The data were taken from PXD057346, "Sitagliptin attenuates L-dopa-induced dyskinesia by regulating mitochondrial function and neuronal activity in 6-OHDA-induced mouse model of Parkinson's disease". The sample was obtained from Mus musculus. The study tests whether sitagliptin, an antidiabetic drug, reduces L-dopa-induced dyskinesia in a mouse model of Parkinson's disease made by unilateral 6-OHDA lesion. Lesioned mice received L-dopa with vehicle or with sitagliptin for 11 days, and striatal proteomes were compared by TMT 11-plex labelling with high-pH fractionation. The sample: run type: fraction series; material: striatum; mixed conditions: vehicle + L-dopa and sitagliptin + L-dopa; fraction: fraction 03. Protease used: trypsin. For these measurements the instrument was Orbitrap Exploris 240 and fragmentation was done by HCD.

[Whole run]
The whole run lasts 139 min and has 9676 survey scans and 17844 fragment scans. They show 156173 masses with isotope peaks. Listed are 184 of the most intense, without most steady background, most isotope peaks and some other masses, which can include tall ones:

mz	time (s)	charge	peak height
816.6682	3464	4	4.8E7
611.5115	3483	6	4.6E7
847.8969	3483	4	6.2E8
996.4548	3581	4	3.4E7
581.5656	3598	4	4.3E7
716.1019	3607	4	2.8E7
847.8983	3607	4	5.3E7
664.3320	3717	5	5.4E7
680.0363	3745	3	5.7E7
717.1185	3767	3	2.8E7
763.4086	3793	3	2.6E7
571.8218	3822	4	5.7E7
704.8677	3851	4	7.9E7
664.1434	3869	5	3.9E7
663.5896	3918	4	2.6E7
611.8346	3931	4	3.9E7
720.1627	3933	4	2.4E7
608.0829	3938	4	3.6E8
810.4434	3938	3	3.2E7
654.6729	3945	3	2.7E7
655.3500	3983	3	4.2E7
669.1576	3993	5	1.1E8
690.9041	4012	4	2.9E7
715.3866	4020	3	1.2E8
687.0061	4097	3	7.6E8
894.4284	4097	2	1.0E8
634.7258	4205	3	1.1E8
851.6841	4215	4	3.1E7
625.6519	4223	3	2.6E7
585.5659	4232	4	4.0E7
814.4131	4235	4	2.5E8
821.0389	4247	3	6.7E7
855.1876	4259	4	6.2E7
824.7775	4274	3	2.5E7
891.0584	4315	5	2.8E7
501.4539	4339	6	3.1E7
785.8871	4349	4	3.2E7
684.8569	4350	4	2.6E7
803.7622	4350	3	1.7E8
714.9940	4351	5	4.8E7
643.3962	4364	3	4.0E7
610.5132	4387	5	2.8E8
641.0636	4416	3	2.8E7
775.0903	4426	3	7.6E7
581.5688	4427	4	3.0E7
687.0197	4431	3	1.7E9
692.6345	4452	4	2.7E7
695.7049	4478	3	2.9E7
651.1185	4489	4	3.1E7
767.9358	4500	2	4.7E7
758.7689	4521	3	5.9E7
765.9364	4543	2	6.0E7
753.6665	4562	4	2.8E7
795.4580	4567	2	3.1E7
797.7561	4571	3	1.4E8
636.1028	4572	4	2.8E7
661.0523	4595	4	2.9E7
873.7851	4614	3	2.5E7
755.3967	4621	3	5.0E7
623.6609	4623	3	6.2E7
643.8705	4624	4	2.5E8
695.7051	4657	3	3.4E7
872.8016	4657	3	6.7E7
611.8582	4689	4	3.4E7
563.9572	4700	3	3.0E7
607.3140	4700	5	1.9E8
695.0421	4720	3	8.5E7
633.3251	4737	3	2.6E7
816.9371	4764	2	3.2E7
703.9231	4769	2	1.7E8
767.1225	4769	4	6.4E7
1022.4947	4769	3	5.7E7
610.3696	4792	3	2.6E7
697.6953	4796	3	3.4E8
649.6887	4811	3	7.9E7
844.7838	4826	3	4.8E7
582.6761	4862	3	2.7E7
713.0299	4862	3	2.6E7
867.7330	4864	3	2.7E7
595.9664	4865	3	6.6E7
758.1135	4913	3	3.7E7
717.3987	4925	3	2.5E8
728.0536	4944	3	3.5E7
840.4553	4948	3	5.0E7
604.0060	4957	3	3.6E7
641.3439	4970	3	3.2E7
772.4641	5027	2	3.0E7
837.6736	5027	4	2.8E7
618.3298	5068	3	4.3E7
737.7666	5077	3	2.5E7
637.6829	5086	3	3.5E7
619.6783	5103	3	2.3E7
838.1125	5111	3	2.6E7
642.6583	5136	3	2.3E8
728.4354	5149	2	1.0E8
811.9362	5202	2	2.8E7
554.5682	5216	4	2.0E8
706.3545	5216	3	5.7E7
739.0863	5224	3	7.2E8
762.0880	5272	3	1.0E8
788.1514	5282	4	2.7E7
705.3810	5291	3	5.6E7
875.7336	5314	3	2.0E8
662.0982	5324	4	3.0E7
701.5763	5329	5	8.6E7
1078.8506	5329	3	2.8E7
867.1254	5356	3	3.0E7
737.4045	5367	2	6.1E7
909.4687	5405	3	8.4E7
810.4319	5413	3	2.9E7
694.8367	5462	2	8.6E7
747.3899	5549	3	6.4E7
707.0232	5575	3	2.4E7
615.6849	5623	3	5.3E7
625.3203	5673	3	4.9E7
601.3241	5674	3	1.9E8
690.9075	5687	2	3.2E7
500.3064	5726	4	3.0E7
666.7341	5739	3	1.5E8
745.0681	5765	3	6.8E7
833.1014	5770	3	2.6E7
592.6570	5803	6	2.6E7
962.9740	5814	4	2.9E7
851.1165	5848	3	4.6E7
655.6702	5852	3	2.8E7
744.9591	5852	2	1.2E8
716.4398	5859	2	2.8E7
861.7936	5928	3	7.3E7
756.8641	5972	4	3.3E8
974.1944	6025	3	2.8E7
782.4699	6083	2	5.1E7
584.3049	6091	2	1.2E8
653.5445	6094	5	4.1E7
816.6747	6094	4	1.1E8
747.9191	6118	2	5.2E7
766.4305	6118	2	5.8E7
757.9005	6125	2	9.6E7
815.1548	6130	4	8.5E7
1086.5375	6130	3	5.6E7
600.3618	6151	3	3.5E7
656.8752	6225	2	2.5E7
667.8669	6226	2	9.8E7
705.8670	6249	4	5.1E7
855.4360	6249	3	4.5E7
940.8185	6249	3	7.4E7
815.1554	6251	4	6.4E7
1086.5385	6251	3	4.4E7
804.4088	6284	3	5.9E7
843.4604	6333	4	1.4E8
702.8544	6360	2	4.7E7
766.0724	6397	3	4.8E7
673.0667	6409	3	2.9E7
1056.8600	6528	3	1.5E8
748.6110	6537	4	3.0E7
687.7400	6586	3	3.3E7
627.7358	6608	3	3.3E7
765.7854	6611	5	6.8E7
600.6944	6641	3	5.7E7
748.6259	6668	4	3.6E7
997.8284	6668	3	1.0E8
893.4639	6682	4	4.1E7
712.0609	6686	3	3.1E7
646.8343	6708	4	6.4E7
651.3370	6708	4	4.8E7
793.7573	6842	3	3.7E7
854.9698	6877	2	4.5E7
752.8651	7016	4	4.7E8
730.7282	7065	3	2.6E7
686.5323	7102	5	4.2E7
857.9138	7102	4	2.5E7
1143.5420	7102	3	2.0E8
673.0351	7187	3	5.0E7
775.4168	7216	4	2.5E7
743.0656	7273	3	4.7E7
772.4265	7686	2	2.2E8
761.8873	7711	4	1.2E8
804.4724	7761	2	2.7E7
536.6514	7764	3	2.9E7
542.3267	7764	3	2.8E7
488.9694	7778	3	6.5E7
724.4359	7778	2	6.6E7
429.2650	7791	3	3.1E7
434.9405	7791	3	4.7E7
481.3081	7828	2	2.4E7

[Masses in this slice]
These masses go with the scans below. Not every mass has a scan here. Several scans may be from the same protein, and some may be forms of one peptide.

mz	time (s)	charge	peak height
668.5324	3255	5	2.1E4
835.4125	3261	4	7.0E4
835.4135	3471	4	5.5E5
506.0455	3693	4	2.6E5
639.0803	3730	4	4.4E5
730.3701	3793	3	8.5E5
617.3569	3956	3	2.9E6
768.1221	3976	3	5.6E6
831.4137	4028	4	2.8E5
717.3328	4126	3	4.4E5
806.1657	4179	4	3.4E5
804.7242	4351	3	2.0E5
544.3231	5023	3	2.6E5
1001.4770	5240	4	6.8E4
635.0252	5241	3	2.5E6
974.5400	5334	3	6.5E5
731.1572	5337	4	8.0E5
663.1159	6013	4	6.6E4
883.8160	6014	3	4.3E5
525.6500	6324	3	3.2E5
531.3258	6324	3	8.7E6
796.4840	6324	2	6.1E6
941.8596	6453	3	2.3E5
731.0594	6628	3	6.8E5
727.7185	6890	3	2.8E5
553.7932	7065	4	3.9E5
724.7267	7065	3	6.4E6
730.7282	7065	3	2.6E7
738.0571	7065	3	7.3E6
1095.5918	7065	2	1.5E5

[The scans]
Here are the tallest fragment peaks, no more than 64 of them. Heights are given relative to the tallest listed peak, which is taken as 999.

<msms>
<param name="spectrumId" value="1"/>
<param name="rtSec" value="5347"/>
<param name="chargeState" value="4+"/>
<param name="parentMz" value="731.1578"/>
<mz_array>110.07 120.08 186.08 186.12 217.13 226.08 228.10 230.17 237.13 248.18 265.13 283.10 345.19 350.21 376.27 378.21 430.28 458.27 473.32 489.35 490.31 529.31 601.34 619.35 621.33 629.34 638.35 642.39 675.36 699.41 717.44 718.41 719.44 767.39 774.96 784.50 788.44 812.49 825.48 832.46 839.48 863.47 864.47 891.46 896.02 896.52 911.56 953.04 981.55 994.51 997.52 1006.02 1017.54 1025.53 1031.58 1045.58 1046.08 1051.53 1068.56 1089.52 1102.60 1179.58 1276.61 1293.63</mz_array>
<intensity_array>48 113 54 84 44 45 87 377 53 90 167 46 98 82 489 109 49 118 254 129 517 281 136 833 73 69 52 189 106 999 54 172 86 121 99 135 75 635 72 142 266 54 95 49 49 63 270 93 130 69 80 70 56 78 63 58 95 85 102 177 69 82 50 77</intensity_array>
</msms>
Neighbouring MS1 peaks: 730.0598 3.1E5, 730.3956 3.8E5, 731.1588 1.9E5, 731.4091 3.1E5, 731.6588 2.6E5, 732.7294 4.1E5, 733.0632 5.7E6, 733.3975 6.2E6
Peptide call: [TMT6plex]-DLALGLVPGDRLVEINGQNVENK[TMT6plex] (very strong)
Marked peaks:
  376.27 y1
  490.31 y2
  619.35 y3
  718.41 y4
  832.46 y5
  1017.54 y7
  1006.02 y16²⁺
  345.19 b1
  458.27 b2
  529.31 b3
  642.39 b4
  699.41 b5
  812.49 b6
  911.56 b7
  774.96 b13²⁺
  839.48 b14²⁺
  896.02 b15²⁺
  953.04 b16²⁺
  981.55 b17²⁺
  1045.58 b18²⁺
  1102.60 b19²⁺
  601.34 y3-H2O
  997.52 y16-NH3²⁺
  430.28 a2
  784.50 a6
  186.08 int. GQ
  638.35 int. PGDRLV
  230.17 whole tag
  896.52 b15²⁺ isotope
  1046.08 b18²⁺ isotope

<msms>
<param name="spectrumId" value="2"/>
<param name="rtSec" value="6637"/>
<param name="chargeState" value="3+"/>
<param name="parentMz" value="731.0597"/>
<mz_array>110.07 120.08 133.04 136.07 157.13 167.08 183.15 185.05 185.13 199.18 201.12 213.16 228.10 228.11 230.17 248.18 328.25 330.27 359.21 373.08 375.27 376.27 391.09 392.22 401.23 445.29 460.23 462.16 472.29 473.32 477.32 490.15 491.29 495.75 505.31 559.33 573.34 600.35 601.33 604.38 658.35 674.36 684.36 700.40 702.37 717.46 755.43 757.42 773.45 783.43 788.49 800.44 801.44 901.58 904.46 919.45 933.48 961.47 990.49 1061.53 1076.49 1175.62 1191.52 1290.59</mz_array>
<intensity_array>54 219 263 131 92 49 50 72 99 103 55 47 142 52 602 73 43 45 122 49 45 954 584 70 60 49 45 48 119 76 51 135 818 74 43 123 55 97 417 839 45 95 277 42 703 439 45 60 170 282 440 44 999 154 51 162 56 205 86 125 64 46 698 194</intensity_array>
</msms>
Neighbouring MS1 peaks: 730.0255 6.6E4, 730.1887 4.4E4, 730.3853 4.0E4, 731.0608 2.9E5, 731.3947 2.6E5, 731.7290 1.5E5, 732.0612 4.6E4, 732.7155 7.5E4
Peptide call: [TMT6plex]-ELETVC[Carbamidomethyl]N[Deamidated]DVLALLDK[TMT6plex] (very strong)
Marked peaks:
  376.27 y1
  491.29 y2
  604.38 y3
  717.46 y4
  788.49 y5
  901.58 y6
  359.21 b1
  472.29 b2
  601.33 b3
  702.37 b4
  801.44 b5
  961.47 b6
  1076.49 b7
  1191.52 b8
  1290.59 b9
  684.36 b4-H2O
  783.43 b5-H2O
  573.34 a3
  773.45 a5
  933.48 a6
  157.13 int. LA-CO
  185.13 int. LA
  201.12 int. TV
  213.16 int. VL
  391.09 int. C[Carbamidomethyl]N[Deamidated]D
  490.15 int. VC[Carbamidomethyl]N[Deamidated]D
  133.04 C(cam) immonium
  230.17 whole tag

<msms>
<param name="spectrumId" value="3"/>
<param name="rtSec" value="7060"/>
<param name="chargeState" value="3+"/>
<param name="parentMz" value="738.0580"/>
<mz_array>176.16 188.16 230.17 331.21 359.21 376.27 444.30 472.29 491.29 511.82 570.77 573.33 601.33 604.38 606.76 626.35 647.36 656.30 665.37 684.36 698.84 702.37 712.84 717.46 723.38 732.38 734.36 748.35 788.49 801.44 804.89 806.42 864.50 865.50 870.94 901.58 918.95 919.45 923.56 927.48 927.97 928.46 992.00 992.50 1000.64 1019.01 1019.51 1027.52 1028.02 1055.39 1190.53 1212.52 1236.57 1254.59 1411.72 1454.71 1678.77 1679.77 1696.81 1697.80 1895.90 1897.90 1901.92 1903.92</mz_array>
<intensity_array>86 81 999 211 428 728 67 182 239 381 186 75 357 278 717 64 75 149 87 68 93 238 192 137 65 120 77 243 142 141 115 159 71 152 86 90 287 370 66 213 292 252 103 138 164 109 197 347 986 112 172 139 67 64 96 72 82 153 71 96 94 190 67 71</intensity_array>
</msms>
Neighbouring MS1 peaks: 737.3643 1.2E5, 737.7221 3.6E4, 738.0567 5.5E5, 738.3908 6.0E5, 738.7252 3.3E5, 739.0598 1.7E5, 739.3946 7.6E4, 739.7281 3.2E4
Against scan 2, the neutral mass is about 20.99 Da heavier. Recurring here: that scan's b4, b5, y1, y2, y3, y4, y5 and y6. Shifted by that mass: scan 2's b8 to 1212.52.
Peptide call: [TMT6plex]-ELETVC[Carbamidomethyl]NDVLALLDK[TMT6plex], carrying a sodium ion in place of a proton (+21.982 Da) at an undetermined site (strong)
Marked peaks:
  376.27 y1
  491.29 y2
  604.38 y3
  717.46 y4
  788.49 y5
  901.58 y6
  1000.64 y7
  626.35 y9²⁺
  1411.72 y10
  806.42 y12²⁺
  870.94 y13²⁺
  927.48 y14²⁺
  359.21 b1
  472.29 b2
  601.33 b3
  702.37 b4
  801.44 b5
  1212.52 b8
  684.36 b4-H2O
  331.21 a1
  444.30 a2
  573.33 a3
  732.38 parent-NH3³⁺
  230.17 whole tag

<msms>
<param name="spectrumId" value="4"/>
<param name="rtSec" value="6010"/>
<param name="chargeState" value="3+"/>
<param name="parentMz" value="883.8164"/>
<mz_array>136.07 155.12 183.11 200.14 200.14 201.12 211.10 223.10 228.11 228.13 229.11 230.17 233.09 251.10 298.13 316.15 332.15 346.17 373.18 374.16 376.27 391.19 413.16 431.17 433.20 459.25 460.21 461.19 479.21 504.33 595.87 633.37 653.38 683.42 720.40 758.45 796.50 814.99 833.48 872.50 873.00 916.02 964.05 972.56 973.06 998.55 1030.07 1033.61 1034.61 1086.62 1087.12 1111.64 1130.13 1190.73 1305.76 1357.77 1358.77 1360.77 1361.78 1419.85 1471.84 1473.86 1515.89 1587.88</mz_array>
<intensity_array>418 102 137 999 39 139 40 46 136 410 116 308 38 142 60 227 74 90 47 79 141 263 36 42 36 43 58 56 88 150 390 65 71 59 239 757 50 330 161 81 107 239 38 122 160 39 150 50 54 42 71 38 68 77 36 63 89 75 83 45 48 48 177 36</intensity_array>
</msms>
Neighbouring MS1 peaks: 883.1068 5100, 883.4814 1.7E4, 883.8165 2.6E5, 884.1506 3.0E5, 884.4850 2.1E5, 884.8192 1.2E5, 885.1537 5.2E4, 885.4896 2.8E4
Peptide call: NLYSLDLSDLPLDK[TMT6plex]LSEQK[TMT6plex] (very strong)
Marked peaks:
  376.27 y1
  504.33 y2
  633.37 y3
  720.40 y4
  833.48 y5
  1190.73 y6
  595.87 y6²⁺
  1305.76 y7
  653.38 y7²⁺
  1515.89 y9
  758.45 y9²⁺
  814.99 y10²⁺
  872.50 y11²⁺
  916.02 y12²⁺
  972.56 y13²⁺
  1030.07 y14²⁺
  1086.62 y15²⁺
  1130.13 y16²⁺
  228.13 b2
  391.19 b3
  964.05 y13-NH3²⁺
  211.10 b2-NH3
  373.18 b3-H2O
  374.16 b3-NH3
  460.21 b4-H2O
  461.19 b4-NH3
  200.14 a2
  183.11 int. SL-H2O
  201.12 int. SL
  223.10 int. YS-CO
  229.11 int. LD
  233.09 int. YS-H2O
  251.10 int. YS
  298.13 int. SLD-H2O
  316.15 int. SLD
  431.17 int. DLSD
  479.21 int. YSLD
  683.42 int. PLDK[TMT6plex]
  796.50 int. PLDK[TMT6plex]L
  136.07 Y immonium
  230.17 whole tag
  873.00 y11²⁺ isotope
  973.06 y13²⁺ isotope
  1087.12 y15²⁺ isotope

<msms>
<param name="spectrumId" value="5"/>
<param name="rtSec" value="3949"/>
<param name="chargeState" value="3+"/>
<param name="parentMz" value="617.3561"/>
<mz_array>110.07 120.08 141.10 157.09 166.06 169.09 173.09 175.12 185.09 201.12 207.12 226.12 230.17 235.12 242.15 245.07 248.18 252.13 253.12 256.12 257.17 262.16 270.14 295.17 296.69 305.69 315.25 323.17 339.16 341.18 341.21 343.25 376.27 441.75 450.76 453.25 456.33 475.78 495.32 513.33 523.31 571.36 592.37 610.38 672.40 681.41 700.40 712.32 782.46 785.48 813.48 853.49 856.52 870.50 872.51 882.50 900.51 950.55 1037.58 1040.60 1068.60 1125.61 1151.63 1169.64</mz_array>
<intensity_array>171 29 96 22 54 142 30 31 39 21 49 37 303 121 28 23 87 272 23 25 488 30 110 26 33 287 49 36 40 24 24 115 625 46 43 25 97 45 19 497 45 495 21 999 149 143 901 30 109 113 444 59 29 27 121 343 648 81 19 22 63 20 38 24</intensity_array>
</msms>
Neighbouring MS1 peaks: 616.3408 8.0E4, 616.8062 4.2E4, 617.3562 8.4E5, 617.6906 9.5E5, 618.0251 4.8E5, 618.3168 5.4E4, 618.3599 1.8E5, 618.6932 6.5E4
Peptide call: [TMT6plex]-LLDELSPATAPHK[TMT6plex] (very strong)
Marked peaks:
  376.27 y1
  513.33 y2
  257.17 y2²⁺
  610.38 y3
  305.69 y3²⁺
  681.41 y4
  341.21 y4²⁺
  782.46 y5
  853.49 y6
  950.55 y7
  475.78 y7²⁺
  1037.58 y8
  343.25 b1
  456.33 b2
  571.36 b3
  700.40 b4
  813.48 b5
  900.51 b6
  1068.60 b8
  1169.64 b9
  495.32 y2-H2O
  592.37 y3-H2O
  882.50 b6-H2O
  1151.63 b9-H2O
  315.25 a1
  672.40 a4
  785.48 a5
  872.51 a6
  1040.60 a8
  141.10 int. PA-CO
  157.09 int. SP-CO
  169.09 int. PA
  173.09 int. AT
  185.09 int. SP
  201.12 int. LS
  207.12 int. PH-CO
  235.12 int. PH
  245.07 int. DE
  252.13 int. PAT-H2O
  256.12 int. SPA
  270.14 int. PAT
  341.18 int. PATA
  110.07 H immonium
  230.17 whole tag

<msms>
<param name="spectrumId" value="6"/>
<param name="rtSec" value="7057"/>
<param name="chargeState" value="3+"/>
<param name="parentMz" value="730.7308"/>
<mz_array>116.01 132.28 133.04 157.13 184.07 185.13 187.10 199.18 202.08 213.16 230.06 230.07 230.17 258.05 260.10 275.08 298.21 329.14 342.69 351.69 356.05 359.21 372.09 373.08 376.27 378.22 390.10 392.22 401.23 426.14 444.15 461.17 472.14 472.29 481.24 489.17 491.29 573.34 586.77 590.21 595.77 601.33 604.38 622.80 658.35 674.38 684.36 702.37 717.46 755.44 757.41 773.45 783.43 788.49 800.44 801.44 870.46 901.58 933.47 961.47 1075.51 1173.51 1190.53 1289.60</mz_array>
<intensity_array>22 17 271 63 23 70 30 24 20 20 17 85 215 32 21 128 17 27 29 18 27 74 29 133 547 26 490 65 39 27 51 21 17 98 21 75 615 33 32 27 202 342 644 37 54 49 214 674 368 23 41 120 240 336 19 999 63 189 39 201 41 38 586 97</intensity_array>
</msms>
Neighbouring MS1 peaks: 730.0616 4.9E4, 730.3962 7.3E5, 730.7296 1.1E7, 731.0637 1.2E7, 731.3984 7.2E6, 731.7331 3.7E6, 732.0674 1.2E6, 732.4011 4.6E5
Against scan 2, the neutral mass is about 0.99 Da lighter. The peaks in common include that scan's b5, b6, y1, y2, y3, y4, y5 and y6. Moved by the same mass: that scan's b7 to 1075.51, b8 to 1190.53, b9 to 1289.60.
Peptide call: [TMT6plex]-ELETVC[Carbamidomethyl]NDVLALLDK[TMT6plex] (very strong)
Marked peaks:
  376.27 y1
  491.29 y2
  604.38 y3
  717.46 y4
  788.49 y5
  901.58 y6
  359.21 b1
  472.29 b2
  601.33 b3
  702.37 b4
  801.44 b5
  961.47 b6
  1075.51 b7
  1190.53 b8
  1289.60 b9
  684.36 b4-H2O
  783.43 b5-H2O
  1173.51 b8-NH3
  573.34 a3
  674.38 a4
  773.45 a5
  933.47 a6
  157.13 int. LA-CO
  185.13 int. LA
  202.08 int. ND-CO
  213.16 int. VL
  230.07 int. ND
  260.10 int. VC[Carbamidomethyl]
  275.08 int. C[Carbamidomethyl]N
  298.21 int. LAL
  329.14 int. NDV
  390.10 int. C[Carbamidomethyl]ND
  489.17 int. VC[Carbamidomethyl]ND
  133.04 C(cam) immonium
  230.17 whole tag

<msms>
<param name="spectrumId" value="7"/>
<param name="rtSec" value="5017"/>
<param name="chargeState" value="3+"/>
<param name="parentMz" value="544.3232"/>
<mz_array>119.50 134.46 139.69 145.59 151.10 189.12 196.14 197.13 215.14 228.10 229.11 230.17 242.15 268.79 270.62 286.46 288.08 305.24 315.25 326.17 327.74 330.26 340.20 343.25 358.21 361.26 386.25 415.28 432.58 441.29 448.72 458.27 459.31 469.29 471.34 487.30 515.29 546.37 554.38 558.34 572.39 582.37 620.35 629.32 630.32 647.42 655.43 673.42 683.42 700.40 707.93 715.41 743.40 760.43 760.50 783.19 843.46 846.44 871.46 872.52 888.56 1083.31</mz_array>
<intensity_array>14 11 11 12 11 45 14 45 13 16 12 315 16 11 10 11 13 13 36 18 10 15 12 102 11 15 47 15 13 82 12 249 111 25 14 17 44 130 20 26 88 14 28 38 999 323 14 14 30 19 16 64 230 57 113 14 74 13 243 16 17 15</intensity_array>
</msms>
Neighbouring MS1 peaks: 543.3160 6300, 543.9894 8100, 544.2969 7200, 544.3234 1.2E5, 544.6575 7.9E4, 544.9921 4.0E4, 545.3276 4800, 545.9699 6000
Peptide call: [TMT6plex]-IN[Deamidated]GDLQITK[TMT6plex]LG (very strong)
Marked peaks:
  189.12 y2
  546.37 y3
  647.42 y4
  760.50 y5
  888.56 y6
  343.25 b1
  458.27 b2
  515.29 b3
  630.32 b4
  743.40 b5
  871.46 b6
  315.25 a1
  487.30 a3
  715.41 a5
  843.46 a6
  197.13 int. IT-H2O
  215.14 int. IT
  229.11 int. DL
  242.15 int. LQ
  288.08 int. N[Deamidated]GD
  441.29 int. TK[TMT6plex]-H2O
  459.31 int. TK[TMT6plex]
  471.34 int. K[TMT6plex]L
  554.38 int. ITK[TMT6plex]-H2O
  572.39 int. ITK[TMT6plex]
  230.17 whole tag

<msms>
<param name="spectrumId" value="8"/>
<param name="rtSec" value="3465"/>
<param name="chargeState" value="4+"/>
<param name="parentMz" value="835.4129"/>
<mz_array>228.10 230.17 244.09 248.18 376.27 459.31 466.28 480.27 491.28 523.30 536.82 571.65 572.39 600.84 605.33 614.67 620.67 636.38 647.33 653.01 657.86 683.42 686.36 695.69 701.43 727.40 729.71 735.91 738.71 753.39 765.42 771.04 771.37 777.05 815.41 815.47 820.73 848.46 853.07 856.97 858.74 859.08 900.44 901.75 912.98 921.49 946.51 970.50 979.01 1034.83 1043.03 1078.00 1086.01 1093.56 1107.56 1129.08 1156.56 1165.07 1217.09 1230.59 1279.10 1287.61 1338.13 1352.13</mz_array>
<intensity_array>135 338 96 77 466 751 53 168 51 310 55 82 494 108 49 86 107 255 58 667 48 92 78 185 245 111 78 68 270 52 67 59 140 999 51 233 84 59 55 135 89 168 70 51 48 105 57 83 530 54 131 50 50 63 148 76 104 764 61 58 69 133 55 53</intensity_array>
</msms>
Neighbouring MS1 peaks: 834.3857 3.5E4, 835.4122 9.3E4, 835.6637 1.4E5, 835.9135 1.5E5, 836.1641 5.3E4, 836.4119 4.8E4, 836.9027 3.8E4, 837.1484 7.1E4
Peptide call: [TMT6plex]-EK[TMT6plex]NEIQNRLEEDQEDMNELM[Oxidation]K[TMT6plex] (very strong)
Marked peaks:
  376.27 y1
  523.30 y2
  636.38 y3
  765.42 y4
  480.27 b4²⁺
  536.82 b5²⁺
  600.84 b6²⁺
  657.86 b7²⁺
  735.91 b8²⁺
  856.97 b10²⁺
  571.65 b10³⁺
  921.49 b11²⁺
  614.67 b11³⁺
  979.01 b12²⁺
  653.01 b12³⁺
  1043.03 b13²⁺
  695.69 b13³⁺
  1107.56 b14²⁺
  738.71 b14³⁺
  1165.07 b15²⁺
  777.05 b15³⁺
  1230.59 b16²⁺
  820.73 b16³⁺
  1287.61 b17²⁺
  858.74 b17³⁺
  1352.13 b18²⁺
  901.75 b18³⁺
  459.31 y2-CH4SO
  572.39 y3-CH4SO
  701.43 y4-CH4SO
  815.47 y5-CH4SO
  946.51 y6-CH4SO
  727.40 b8-NH3²⁺
  848.46 b10-NH3²⁺
  912.98 b11-NH3²⁺
  970.50 b12-NH3²⁺
  1156.56 b15-NH3²⁺
  1279.10 b17-NH3²⁺
  244.09 int. NE
  230.17 whole tag
  859.08 b17³⁺ isotope

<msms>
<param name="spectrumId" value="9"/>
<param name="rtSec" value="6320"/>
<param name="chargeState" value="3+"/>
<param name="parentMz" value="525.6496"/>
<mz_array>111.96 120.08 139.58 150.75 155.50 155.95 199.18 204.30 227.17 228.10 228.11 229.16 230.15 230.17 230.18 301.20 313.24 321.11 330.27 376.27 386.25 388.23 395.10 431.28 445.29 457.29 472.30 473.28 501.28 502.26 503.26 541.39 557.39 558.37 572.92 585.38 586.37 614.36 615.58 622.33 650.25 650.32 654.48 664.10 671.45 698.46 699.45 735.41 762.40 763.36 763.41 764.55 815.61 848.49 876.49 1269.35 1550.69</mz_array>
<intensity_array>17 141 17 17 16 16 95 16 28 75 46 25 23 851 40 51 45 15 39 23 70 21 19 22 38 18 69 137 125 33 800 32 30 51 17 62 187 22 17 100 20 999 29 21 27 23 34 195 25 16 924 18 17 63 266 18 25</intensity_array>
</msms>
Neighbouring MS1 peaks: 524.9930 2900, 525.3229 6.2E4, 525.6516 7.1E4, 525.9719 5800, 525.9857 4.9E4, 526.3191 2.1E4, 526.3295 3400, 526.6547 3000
Peptide call: [TMT6plex]-ASDFLLLLN[Ammonia-loss]K[TMT6plex] (moderate)
Marked peaks:
  376.27 y1
  473.28 y2
  586.37 y3
  699.45 y4
  301.20 b1
  388.23 b2
  503.26 b3
  650.32 b4
  763.41 b5
  876.49 b6
  622.33 a4
  735.41 a5
  848.49 a6
  199.18 int. LL-CO
  227.17 int. LL
  120.08 F immonium
  230.17 whole tag

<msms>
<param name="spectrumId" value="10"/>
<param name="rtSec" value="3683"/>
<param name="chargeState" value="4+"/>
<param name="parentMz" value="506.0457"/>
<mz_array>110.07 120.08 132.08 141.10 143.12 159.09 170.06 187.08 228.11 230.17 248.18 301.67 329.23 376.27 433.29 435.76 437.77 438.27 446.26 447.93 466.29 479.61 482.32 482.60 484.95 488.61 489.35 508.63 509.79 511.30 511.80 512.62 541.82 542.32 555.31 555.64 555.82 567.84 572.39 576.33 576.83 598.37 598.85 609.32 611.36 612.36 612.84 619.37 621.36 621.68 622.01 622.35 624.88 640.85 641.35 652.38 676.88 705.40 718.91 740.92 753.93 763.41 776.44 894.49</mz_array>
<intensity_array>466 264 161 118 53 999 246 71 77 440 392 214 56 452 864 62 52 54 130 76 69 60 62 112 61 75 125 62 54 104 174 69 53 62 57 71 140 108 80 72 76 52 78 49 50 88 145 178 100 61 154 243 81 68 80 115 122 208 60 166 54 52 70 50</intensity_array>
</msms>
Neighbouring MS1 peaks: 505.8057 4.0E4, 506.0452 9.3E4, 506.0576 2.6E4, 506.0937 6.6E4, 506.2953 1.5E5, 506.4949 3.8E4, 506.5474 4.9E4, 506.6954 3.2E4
Peptide call: [TMT6plex]-IRELETRLEFEK[TMT6plex] (strong)
Marked peaks:
  376.27 y1
  652.38 y3
  894.49 y5
  576.33 y7²⁺
  640.85 y8²⁺
  435.76 b5²⁺
  763.41 y4-H2O
  482.32 b2-NH3
  611.36 b3-NH3
  555.82 b7-NH3²⁺
  612.36 b8-NH3²⁺
  676.88 b9-NH3²⁺
  120.08 F immonium
  230.17 whole tag
  576.83 y7²⁺ isotope
  641.35 y8²⁺ isotope

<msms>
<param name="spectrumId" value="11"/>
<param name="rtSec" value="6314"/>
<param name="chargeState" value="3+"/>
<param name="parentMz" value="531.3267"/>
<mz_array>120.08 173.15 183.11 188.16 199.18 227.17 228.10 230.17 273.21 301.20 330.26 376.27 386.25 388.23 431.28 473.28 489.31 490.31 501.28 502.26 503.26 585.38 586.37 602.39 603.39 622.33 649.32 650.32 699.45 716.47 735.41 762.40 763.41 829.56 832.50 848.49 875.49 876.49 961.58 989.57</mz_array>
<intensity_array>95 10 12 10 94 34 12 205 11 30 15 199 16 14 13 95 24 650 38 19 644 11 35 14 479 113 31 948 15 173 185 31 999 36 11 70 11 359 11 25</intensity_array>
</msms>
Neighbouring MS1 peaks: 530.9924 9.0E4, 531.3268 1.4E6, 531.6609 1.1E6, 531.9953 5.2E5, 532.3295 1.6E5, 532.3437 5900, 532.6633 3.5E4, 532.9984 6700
Peptide call: [TMT6plex]-ASDFLLLLNK[TMT6plex] (very strong)
Marked peaks:
  376.27 y1
  490.31 y2
  603.39 y3
  716.47 y4
  829.56 y5
  301.20 b1
  388.23 b2
  503.26 b3
  650.32 b4
  763.41 b5
  876.49 b6
  989.57 b7
  473.28 y2-NH3
  585.38 y3-H2O
  586.37 y3-NH3
  699.45 y4-NH3
  273.21 a1
  622.33 a4
  735.41 a5
  848.49 a6
  961.58 a7
  199.18 int. LL-CO
  227.17 int. LL
  120.08 F immonium
  230.17 whole tag

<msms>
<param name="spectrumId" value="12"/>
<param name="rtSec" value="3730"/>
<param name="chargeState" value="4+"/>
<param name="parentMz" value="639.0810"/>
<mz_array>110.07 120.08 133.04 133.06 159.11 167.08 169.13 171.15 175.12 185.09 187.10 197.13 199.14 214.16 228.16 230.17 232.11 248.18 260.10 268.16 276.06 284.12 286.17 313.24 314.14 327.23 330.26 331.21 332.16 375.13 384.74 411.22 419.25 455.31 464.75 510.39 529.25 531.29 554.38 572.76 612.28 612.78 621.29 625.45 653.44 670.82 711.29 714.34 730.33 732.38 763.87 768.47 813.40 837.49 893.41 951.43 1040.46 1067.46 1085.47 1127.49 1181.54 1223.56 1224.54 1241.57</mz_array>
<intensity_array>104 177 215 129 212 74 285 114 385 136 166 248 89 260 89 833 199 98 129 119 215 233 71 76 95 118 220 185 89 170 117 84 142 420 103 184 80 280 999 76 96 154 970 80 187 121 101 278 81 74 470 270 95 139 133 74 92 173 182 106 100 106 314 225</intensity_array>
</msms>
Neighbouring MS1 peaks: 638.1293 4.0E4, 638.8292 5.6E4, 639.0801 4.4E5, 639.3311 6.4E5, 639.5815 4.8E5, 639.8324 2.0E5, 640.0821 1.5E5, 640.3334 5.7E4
Peptide call: K[TMT6plex]PVVDC[Carbamidomethyl]VVSVPSFYTDAERR (very strong)
Marked peaks:
  175.12 y1
  331.21 y2
  531.29 y4
  529.25 y8²⁺
  572.76 y9²⁺
  1241.57 y10
  621.29 y10²⁺
  670.82 y11²⁺
  714.34 y12²⁺
  763.87 y13²⁺
  813.40 y14²⁺
  455.31 b2
  228.16 b2²⁺
  554.38 b3
  653.44 b4
  327.23 b4²⁺
  768.47 b5
  384.74 b5²⁺
  464.75 b6²⁺
  730.33 y6-NH3
  1040.46 y8-NH3
  1127.49 y9-NH3
  1223.56 y10-H2O
  1224.54 y10-NH3
  612.28 y10-H2O²⁺
  612.78 y10-NH3²⁺
  330.26 a1
  625.45 a4
  159.11 int. VS-CO
  167.08 int. PS-H2O
  169.13 int. PV-CO
  171.15 int. VV-CO
  185.09 int. PS
  187.10 int. VS
  197.13 int. PV
  199.14 int. VV
  232.11 int. C[Carbamidomethyl]V-CO
  260.10 int. C[Carbamidomethyl]V
  268.16 int. VVS-H2O
  276.06 int. DC[Carbamidomethyl]
  286.17 int. VVS
  314.14 int. PSF-H2O
  332.16 int. PSF
  375.13 int. VDC[Carbamidomethyl]
  411.22 int. PVVD
  711.29 int. PSFYTD
  120.08 F immonium
  133.04 C(cam) immonium
  230.17 whole tag

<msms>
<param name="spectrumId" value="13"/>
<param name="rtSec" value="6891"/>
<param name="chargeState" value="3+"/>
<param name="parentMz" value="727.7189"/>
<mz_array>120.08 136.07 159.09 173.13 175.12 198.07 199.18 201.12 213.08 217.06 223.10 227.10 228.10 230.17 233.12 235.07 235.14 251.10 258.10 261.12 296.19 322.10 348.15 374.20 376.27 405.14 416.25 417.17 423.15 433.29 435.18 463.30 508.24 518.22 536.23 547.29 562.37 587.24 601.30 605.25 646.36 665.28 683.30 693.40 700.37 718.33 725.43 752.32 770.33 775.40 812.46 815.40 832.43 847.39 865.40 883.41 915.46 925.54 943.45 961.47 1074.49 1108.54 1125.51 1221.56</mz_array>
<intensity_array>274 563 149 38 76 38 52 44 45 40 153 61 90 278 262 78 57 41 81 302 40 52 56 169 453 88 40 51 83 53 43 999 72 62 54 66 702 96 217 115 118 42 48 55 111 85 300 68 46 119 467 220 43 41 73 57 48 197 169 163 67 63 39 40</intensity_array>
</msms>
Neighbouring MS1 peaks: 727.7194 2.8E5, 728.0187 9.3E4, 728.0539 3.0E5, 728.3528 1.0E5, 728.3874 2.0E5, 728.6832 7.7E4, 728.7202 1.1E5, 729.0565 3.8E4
Peptide call: TSSM[Oxidation]IFSIPYIISYVSK[TMT6plex] (very strong)
Marked peaks:
  376.27 y1
  463.30 y2
  562.37 y3
  725.43 y4
  812.46 y5
  925.54 y6
  423.15 b4
  536.23 b5
  683.30 b6
  770.33 b7
  883.41 b8
  258.10 b3-H2O
  405.14 b4-H2O
  518.22 b5-H2O
  665.28 b6-H2O
  752.32 b7-H2O
  865.40 b8-H2O
  1125.51 b10-H2O
  508.24 a5
  173.13 int. SI-CO
  201.12 int. SI
  217.06 int. SM[Oxidation]-H2O
  223.10 int. SY-CO
  233.12 int. PY-CO
  235.07 int. SM[Oxidation]
  251.10 int. SY
  261.12 int. PY
  322.10 int. SSM[Oxidation]
  348.15 int. SM[Oxidation]I
  374.20 int. IPY
  435.18 int. SSM[Oxidation]I
  120.08 F immonium
  136.07 Y immonium
  230.17 whole tag

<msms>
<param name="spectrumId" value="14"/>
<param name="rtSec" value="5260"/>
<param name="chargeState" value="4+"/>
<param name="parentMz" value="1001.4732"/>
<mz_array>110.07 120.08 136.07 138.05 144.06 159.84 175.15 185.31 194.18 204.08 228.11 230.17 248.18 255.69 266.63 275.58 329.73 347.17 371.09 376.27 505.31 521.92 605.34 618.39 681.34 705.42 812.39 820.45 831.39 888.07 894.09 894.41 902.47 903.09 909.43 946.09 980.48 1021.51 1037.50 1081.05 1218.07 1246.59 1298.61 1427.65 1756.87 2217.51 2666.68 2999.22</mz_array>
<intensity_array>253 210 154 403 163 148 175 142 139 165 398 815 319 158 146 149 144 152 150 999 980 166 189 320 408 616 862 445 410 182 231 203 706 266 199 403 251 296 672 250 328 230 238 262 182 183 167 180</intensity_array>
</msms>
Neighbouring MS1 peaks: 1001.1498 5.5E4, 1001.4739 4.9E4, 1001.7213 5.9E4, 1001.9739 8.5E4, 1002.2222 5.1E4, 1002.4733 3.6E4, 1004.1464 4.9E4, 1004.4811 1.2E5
Peptide call: [TMT6plex]-FRAATQC[Carbamidomethyl]EFSK[TMT6plex]QEFMDGMTELGC[Carbamidomethyl]DSIEK[TMT6plex] (strong)
Marked peaks:
  376.27 y1
  505.31 y2
  618.39 y3
  705.42 y4
  820.45 y5
  980.48 y6
  1037.50 y7
  1021.51 b13²⁺
  681.34 b13³⁺
  1218.07 b16²⁺
  812.39 b16³⁺
  1246.59 b17²⁺
  831.39 b17³⁺
  120.08 F immonium
  230.17 whole tag

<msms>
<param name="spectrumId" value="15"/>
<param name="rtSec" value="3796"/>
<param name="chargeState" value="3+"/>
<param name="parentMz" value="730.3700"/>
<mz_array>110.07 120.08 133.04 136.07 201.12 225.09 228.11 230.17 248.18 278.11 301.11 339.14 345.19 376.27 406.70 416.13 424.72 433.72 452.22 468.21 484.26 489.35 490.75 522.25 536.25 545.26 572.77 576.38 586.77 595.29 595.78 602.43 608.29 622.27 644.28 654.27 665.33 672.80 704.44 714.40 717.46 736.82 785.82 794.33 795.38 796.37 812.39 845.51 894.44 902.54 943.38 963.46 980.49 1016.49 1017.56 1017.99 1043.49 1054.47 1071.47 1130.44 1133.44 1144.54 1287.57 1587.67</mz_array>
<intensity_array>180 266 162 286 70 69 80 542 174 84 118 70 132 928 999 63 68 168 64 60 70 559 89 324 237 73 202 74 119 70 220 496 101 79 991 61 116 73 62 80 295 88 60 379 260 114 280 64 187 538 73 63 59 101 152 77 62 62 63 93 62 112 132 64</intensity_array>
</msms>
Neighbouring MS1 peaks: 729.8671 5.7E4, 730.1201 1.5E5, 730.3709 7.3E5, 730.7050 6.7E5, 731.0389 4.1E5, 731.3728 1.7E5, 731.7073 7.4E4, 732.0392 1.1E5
Peptide call: [TMT6plex]-IPFYMSTDC[Carbamidomethyl]ENLLK[TMT6plex] (weak)
Marked peaks:
  376.27 y1
  489.35 y2
  602.43 y3
  845.51 y5
  120.08 F immonium
  136.07 Y immonium

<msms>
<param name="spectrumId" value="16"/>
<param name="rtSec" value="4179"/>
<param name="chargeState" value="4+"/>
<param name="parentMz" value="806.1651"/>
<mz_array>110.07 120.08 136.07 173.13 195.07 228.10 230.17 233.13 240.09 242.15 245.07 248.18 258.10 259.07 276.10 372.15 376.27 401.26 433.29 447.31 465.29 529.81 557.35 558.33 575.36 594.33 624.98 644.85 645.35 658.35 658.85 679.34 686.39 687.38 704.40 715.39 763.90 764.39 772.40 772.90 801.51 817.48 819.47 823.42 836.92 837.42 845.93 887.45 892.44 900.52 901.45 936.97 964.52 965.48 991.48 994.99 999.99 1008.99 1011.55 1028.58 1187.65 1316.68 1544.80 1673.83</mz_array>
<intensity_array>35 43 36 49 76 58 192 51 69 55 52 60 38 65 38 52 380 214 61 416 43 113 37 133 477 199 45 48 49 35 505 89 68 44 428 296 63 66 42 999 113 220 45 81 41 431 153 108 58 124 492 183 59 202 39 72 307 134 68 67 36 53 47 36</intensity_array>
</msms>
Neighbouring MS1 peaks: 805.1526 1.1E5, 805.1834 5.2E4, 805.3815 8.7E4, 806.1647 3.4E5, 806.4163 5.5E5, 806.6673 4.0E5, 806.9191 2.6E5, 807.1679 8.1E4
Peptide call: [TMT6plex]-VK[TMT6plex]DQEEELDEQAGSIQM[Oxidation]LEQAK[TMT6plex] (very strong)
Marked peaks:
  376.27 y1
  447.31 y2
  575.36 y3
  704.40 y4
  817.48 y5
  964.52 y6
  801.51 b3
  401.26 b3²⁺
  465.29 b4²⁺
  529.81 b5²⁺
  1187.65 b6
  594.33 b6²⁺
  1316.68 b7
  658.85 b7²⁺
  715.39 b8²⁺
  1544.80 b9
  772.90 b9²⁺
  1673.83 b10
  837.42 b10²⁺
  901.45 b11²⁺
  936.97 b12²⁺
  965.48 b13²⁺
  1008.99 b14²⁺
  557.35 y3-H2O
  558.33 y3-NH3
  686.39 y4-H2O
  687.38 y4-NH3
  900.52 y6-CH4SO
  1028.58 y7-CH4SO
  763.90 b9-H2O²⁺
  764.39 b9-NH3²⁺
  892.44 b11-H2O²⁺
  999.99 b14-H2O²⁺
  240.09 int. QE-H2O
  242.15 int. IQ
  245.07 int. DE
  258.10 int. QE
  276.10 int. QM[Oxidation]
  230.17 whole tag

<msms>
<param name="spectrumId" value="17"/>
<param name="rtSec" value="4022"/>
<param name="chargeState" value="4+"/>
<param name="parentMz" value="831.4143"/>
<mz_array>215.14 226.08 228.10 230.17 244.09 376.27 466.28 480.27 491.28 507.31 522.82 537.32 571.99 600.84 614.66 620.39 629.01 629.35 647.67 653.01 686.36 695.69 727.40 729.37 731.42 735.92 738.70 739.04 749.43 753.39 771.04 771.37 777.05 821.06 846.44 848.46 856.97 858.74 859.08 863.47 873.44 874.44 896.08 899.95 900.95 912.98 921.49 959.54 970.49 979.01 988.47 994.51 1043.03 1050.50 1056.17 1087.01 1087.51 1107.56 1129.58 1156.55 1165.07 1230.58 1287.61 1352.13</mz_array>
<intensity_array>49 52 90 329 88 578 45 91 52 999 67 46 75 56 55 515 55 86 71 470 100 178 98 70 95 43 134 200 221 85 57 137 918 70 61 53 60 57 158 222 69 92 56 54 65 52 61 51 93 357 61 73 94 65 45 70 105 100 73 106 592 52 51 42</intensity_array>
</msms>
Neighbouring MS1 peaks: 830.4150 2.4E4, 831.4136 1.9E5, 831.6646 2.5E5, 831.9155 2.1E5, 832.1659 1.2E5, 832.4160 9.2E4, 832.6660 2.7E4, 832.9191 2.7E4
Against scan 8, this peptide measures about 15.99 Da lighter. Shared peaks include scan 8's b14³⁺, b15²⁺, b15³⁺, b16²⁺, b17²⁺, b17³⁺, b18²⁺ and y1. Moved by the same mass: scan 8's y2 to 507.31, y3 to 620.39, y4 to 749.43.
Peptide call: [TMT6plex]-EK[TMT6plex]NEIQNRLEEDQEDMNELMK[TMT6plex] (very strong)
Marked peaks:
  376.27 y1
  507.31 y2
  620.39 y3
  749.43 y4
  863.47 y5
  994.51 y6
  959.54 b4
  480.27 b4²⁺
  600.84 b6²⁺
  735.92 b8²⁺
  856.97 b10²⁺
  921.49 b11²⁺
  614.66 b11³⁺
  979.01 b12²⁺
  653.01 b12³⁺
  1043.03 b13²⁺
  695.69 b13³⁺
  1107.56 b14²⁺
  738.70 b14³⁺
  1165.07 b15²⁺
  777.05 b15³⁺
  1230.58 b16²⁺
  1287.61 b17²⁺
  858.74 b17³⁺
  1352.13 b18²⁺
  731.42 y4-H2O
  846.44 y5-NH3
  727.40 b8-NH3²⁺
  848.46 b10-NH3²⁺
  912.98 b11-NH3²⁺
  970.49 b12-NH3²⁺
  1156.55 b15-NH3²⁺
  226.08 int. NE-H2O
  244.09 int. NE
  230.17 whole tag
  739.04 b14³⁺ isotope
  859.08 b17³⁺ isotope

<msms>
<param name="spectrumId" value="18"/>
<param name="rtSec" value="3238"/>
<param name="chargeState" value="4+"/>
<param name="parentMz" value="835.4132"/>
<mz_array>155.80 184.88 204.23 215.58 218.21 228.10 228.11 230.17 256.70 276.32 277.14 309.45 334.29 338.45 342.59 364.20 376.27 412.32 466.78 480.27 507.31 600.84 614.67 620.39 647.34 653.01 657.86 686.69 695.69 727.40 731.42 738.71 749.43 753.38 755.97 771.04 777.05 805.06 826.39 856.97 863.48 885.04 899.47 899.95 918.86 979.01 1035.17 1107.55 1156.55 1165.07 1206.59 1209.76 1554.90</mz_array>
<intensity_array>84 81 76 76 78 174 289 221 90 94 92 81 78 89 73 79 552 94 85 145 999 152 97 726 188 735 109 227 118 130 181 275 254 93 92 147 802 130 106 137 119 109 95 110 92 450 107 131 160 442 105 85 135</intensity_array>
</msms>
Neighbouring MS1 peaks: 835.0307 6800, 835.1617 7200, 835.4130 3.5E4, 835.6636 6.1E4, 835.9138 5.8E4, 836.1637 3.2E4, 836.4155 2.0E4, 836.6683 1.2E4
The same precursor as scan 8, but 4 min earlier. A modification may sit on another residue here, which would move the fragments between the two sites. Recurring here: scan 8's b12²⁺, b12³⁺, b13³⁺, b14²⁺, b14³⁺, b15²⁺, b15³⁺ and y1.
Peptide call: [TMT6plex]-EK[TMT6plex]NEIQNRLEEDQEDM[Oxidation]NELMK[TMT6plex] (very strong)
Marked peaks:
  376.27 y1
  507.31 y2
  620.39 y3
  749.43 y4
  863.48 y5
  480.27 b4²⁺
  600.84 b6²⁺
  657.86 b7²⁺
  856.97 b10²⁺
  614.67 b11³⁺
  979.01 b12²⁺
  653.01 b12³⁺
  695.69 b13³⁺
  1107.55 b14²⁺
  738.71 b14³⁺
  1165.07 b15²⁺
  777.05 b15³⁺
  731.42 y4-H2O
  727.40 b8-NH3²⁺
  1156.55 b15-NH3²⁺
  230.17 whole tag

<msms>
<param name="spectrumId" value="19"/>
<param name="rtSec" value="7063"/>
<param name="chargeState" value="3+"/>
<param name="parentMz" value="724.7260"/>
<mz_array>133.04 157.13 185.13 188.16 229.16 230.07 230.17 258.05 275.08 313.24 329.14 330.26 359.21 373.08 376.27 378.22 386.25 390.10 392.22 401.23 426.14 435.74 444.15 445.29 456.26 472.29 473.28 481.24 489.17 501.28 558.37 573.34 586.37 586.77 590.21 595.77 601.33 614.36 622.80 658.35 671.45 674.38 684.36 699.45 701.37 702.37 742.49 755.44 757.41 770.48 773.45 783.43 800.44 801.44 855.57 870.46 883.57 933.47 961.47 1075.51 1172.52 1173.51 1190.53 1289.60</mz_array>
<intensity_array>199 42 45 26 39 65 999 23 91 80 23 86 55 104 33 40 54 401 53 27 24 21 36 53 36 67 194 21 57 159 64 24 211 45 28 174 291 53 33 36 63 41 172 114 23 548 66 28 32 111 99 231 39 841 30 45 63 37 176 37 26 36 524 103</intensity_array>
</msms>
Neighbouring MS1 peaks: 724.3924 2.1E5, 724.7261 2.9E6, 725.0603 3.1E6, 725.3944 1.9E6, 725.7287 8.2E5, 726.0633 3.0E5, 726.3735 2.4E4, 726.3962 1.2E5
Relative to scan 6, the neutral mass is about 18.01 Da lighter. The peaks in common include that scan's b3, b4, b5, b6, b7, b8, b9 and y1. Moved by the same mass: scan 6's y2 to 473.28, y3 to 586.37, y4 to 699.45, y5 to 770.48, y6 to 883.57.
Peptide call: [TMT6plex]-ELETVC[Carbamidomethyl]NDVLALLD[Dehydrated]K[TMT6plex] (strong)
Marked peaks:
  376.27 y1
  473.28 y2
  586.37 y3
  699.45 y4
  770.48 y5
  883.57 y6
  359.21 b1
  472.29 b2
  601.33 b3
  702.37 b4
  801.44 b5
  961.47 b6
  1075.51 b7
  1190.53 b8
  1289.60 b9
  456.26 y2-NH3
  684.36 b4-H2O
  783.43 b5-H2O
  1172.52 b8-H2O
  1173.51 b8-NH3
  573.34 a3
  674.38 a4
  773.45 a5
  933.47 a6
  157.13 int. LA-CO
  185.13 int. LA
  230.07 int. ND
  275.08 int. C[Carbamidomethyl]N
  329.14 int. NDV
  390.10 int. C[Carbamidomethyl]ND
  489.17 int. VC[Carbamidomethyl]ND
  133.04 C(cam) immonium
  230.17 whole tag

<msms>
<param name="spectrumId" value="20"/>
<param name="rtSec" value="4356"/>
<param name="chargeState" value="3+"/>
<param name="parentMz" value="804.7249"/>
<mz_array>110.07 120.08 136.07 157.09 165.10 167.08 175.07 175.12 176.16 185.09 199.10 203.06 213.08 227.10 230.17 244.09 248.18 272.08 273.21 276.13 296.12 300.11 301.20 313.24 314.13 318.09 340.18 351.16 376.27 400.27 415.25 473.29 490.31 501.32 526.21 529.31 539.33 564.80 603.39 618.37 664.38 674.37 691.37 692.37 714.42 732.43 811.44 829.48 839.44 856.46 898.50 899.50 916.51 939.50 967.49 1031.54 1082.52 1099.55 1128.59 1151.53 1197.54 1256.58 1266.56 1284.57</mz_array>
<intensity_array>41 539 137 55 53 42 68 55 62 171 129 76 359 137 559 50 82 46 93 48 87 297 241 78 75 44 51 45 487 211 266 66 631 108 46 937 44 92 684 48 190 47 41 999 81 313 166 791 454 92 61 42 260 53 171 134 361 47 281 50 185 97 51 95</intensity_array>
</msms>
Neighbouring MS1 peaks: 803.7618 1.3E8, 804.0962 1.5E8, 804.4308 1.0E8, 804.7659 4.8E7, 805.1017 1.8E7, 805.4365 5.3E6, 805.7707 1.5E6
Peptide call: unidentified

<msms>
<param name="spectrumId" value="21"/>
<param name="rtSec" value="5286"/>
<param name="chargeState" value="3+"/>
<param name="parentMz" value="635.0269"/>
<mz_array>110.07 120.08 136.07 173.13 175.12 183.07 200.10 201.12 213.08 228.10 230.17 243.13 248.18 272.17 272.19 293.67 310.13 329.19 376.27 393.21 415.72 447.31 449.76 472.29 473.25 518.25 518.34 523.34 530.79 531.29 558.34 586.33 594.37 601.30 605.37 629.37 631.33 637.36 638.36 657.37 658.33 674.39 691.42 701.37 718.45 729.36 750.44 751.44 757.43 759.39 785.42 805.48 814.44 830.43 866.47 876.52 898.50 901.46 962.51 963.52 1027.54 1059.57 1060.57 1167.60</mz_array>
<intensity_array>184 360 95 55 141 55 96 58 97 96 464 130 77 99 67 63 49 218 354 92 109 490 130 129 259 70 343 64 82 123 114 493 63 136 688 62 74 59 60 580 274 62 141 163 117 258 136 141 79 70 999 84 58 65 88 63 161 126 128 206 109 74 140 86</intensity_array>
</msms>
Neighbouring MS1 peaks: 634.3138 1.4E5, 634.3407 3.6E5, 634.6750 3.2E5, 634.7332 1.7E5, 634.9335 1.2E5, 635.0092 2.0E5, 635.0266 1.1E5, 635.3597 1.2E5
Peptide call: [TMT6plex]-DQIAQLEASLSAAK[TMT6plex] (very strong)
Marked peaks:
  376.27 y1
  447.31 y2
  518.34 y3
  605.37 y4
  718.45 y5
  805.48 y6
  876.52 y7
  473.25 b2
  586.33 b3
  657.37 b4
  785.42 b5
  898.50 b6
  1027.54 b7
  1167.60 b9-H2O
  558.34 a3
  629.37 a4
  757.43 a5
  173.13 int. SL-CO
  200.10 int. AQ
  201.12 int. SL
  243.13 int. LE
  230.17 whole tag

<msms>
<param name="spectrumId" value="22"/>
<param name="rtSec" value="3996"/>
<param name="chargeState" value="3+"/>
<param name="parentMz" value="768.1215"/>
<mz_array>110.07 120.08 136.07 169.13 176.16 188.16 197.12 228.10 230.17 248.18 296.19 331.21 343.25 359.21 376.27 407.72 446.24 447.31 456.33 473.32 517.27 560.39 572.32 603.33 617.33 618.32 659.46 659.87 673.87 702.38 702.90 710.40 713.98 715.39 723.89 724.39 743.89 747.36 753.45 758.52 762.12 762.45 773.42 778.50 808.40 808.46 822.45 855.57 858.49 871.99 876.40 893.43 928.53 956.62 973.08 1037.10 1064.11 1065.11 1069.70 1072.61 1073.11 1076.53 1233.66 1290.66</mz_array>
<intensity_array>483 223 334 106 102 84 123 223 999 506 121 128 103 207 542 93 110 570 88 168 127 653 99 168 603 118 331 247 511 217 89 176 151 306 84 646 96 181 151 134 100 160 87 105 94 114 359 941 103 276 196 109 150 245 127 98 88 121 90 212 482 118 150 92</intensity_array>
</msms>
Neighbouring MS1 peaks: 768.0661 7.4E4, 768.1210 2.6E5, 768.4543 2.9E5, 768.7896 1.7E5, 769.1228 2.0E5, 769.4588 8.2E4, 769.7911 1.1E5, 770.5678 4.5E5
Peptide call: [TMT6plex]-ESATEEK[TMT6plex]LTPVVLAK[TMT6plex] (very strong)
Marked peaks:
  376.27 y1
  447.31 y2
  560.39 y3
  659.46 y4
  758.52 y5
  855.57 y6
  956.62 y7
  1069.70 y8
  713.98 y9²⁺
  778.50 y10²⁺
  359.21 b1
  446.24 b2
  517.27 b3
  618.32 b4
  747.36 b5
  876.40 b6
  1233.66 b7
  617.33 b7²⁺
  673.87 b8²⁺
  724.39 b9²⁺
  822.45 b11²⁺
  871.99 b12²⁺
  928.53 b13²⁺
  715.39 b9-H2O²⁺
  331.21 a1
  762.12 parent-H2O³⁺
  762.45 parent-NH3³⁺
  169.13 int. PV-CO
  197.12 int. PV
  296.19 int. PVV
  230.17 whole tag

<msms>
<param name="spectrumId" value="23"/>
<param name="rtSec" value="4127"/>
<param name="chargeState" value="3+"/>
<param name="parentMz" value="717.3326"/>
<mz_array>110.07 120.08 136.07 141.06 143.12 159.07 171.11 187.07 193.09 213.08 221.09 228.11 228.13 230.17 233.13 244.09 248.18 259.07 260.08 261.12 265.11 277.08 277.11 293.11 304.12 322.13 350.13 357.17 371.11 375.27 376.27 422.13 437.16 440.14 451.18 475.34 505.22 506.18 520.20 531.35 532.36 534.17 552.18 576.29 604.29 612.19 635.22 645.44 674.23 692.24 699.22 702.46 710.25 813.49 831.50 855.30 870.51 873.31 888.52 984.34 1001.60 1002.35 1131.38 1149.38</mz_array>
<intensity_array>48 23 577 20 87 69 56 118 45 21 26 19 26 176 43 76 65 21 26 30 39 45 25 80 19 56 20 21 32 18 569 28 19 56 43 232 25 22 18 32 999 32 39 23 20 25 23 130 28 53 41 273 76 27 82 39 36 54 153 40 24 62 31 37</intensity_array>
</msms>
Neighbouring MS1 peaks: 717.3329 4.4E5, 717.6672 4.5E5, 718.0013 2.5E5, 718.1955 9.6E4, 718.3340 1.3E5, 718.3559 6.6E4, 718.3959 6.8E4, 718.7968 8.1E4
Peptide call: TGYESGDYEM[Oxidation]LGEGLGVK[TMT6plex] (very strong)
Marked peaks:
  376.27 y1
  475.34 y2
  532.36 y3
  645.44 y4
  702.46 y5
  831.50 y6
  888.52 y7
  1001.60 y8
  159.07 b2
  322.13 b3
  451.18 b4
  710.25 b7
  873.31 b8
  1002.35 b9
  1149.38 b10
  813.49 y6-H2O
  870.51 y7-H2O
  141.06 b2-H2O
  304.12 b3-H2O
  520.20 b5-H2O
  692.24 b7-H2O
  855.30 b8-H2O
  984.34 b9-H2O
  1131.38 b10-H2O
  143.12 int. LG-CO
  171.11 int. LG
  187.07 int. GE
  193.09 int. GY-CO
  221.09 int. GY
  228.13 int. GLG
  233.13 int. M[Oxidation]L-CO
  244.09 int. GEG
  259.07 int. EM[Oxidation]-H2O
  260.08 int. SGD
  261.12 int. M[Oxidation]L
  265.11 int. YE-CO
  277.08 int. EM[Oxidation]
  293.11 int. YE
  350.13 int. GYE
  357.17 int. LGEG
  422.13 int. YEM[Oxidation]-H2O
  437.16 int. GYES
  440.14 int. YEM[Oxidation]
  136.07 Y immonium
  230.17 whole tag

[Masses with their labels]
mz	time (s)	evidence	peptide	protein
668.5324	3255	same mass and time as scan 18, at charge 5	[TMT6plex]-EK[TMT6plex]NEIQNRLEEDQEDM[Oxidation]NELMK[TMT6plex]	Myo18a
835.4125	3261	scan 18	[TMT6plex]-EK[TMT6plex]NEIQNRLEEDQEDM[Oxidation]NELMK[TMT6plex]	Myo18a
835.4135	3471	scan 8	[TMT6plex]-EK[TMT6plex]NEIQNRLEEDQEDMNELM[Oxidation]K[TMT6plex]	Myo18a
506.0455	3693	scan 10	[TMT6plex]-IRELETRLEFEK[TMT6plex]	Myo18a
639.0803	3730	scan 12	K[TMT6plex]PVVDC[Carbamidomethyl]VVSVPSFYTDAERR	Hspa4
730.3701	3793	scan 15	[TMT6plex]-IPFYMSTDC[Carbamidomethyl]ENLLK[TMT6plex] (uncertain)	-
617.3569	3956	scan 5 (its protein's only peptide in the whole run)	[TMT6plex]-LLDELSPATAPHK[TMT6plex]	Fech (rests on one peptide)
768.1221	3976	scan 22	[TMT6plex]-ESATEEK[TMT6plex]LTPVVLAK[TMT6plex]	Dctn2
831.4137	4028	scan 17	[TMT6plex]-EK[TMT6plex]NEIQNRLEEDQEDMNELMK[TMT6plex]	Myo18a
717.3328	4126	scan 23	TGYESGDYEM[Oxidation]LGEGLGVK[TMT6plex]	Dctn2
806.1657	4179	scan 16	[TMT6plex]-VK[TMT6plex]DQEEELDEQAGSIQM[Oxidation]LEQAK[TMT6plex]	Myo18a
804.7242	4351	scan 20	unassigned	-
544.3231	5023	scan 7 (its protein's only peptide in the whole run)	[TMT6plex]-IN[Deamidated]GDLQITK[TMT6plex]LG	Galectin (E9QAC6) (rests on one peptide)
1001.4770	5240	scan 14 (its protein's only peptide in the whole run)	[TMT6plex]-FRAATQC[Carbamidomethyl]EFSK[TMT6plex]QEFMDGMTELGC[Carbamidomethyl]DSIEK[TMT6plex]	Dcun1d1 (rests on one peptide)
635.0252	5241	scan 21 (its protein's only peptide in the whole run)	[TMT6plex]-DQIAQLEASLSAAK[TMT6plex]	Lmnb1 (rests on one peptide)
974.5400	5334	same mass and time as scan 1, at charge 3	[TMT6plex]-DLALGLVPGDRLVEINGQNVENK[TMT6plex]	Myo18a
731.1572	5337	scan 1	[TMT6plex]-DLALGLVPGDRLVEINGQNVENK[TMT6plex]	Myo18a
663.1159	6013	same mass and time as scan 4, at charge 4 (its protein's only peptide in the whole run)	NLYSLDLSDLPLDK[TMT6plex]LSEQK[TMT6plex]	Ralgapa1 (rests on one peptide)
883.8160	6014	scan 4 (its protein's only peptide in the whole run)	NLYSLDLSDLPLDK[TMT6plex]LSEQK[TMT6plex]	Ralgapa1 (rests on one peptide)
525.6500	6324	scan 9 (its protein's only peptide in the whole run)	[TMT6plex]-ASDFLLLLN[Ammonia-loss]K[TMT6plex] (uncertain)	Rp2, if the peptide is right (rests on one peptide)
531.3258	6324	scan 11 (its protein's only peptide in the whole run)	[TMT6plex]-ASDFLLLLNK[TMT6plex]	Rp2 (rests on one peptide)
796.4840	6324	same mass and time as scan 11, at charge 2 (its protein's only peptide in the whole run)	[TMT6plex]-ASDFLLLLNK[TMT6plex]	Rp2 (rests on one peptide)
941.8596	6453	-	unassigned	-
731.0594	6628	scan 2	[TMT6plex]-ELETVC[Carbamidomethyl]N[Deamidated]DVLALLDK[TMT6plex]	Ywhah
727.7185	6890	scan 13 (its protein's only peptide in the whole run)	TSSM[Oxidation]IFSIPYIISYVSK[TMT6plex]	Fahd1 (rests on one peptide)
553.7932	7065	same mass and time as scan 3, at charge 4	[TMT6plex]-ELETVC[Carbamidomethyl]NDVLALLDK[TMT6plex] + a sodium ion in place of a proton (+21.982 Da) (site open)	Ywhah
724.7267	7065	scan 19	[TMT6plex]-ELETVC[Carbamidomethyl]NDVLALLD[Dehydrated]K[TMT6plex]	Ywhah
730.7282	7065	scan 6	[TMT6plex]-ELETVC[Carbamidomethyl]NDVLALLDK[TMT6plex]	Ywhah
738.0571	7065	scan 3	[TMT6plex]-ELETVC[Carbamidomethyl]NDVLALLDK[TMT6plex], carrying a sodium ion in place of a proton (+21.982 Da) at an undetermined site	Ywhah
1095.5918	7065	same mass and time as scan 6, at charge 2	[TMT6plex]-ELETVC[Carbamidomethyl]NDVLALLDK[TMT6plex]	Ywhah

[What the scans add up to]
- Scans 1, 8, 10, 16, 17 and 18: 4 peptides of Unconventional myosin-XVIIIa (Myo18a, Q9JMH9). These scans cover residues 265-287, 1547-1568, 1736-1756 and 1820-1831 of its 2050 residues.
- Scans 22 and 23: 2 peptides of Dynactin subunit 2 (Dctn2, Q99KJ8). These scans cover residues 79-96 and 126-140 of its 402 residues.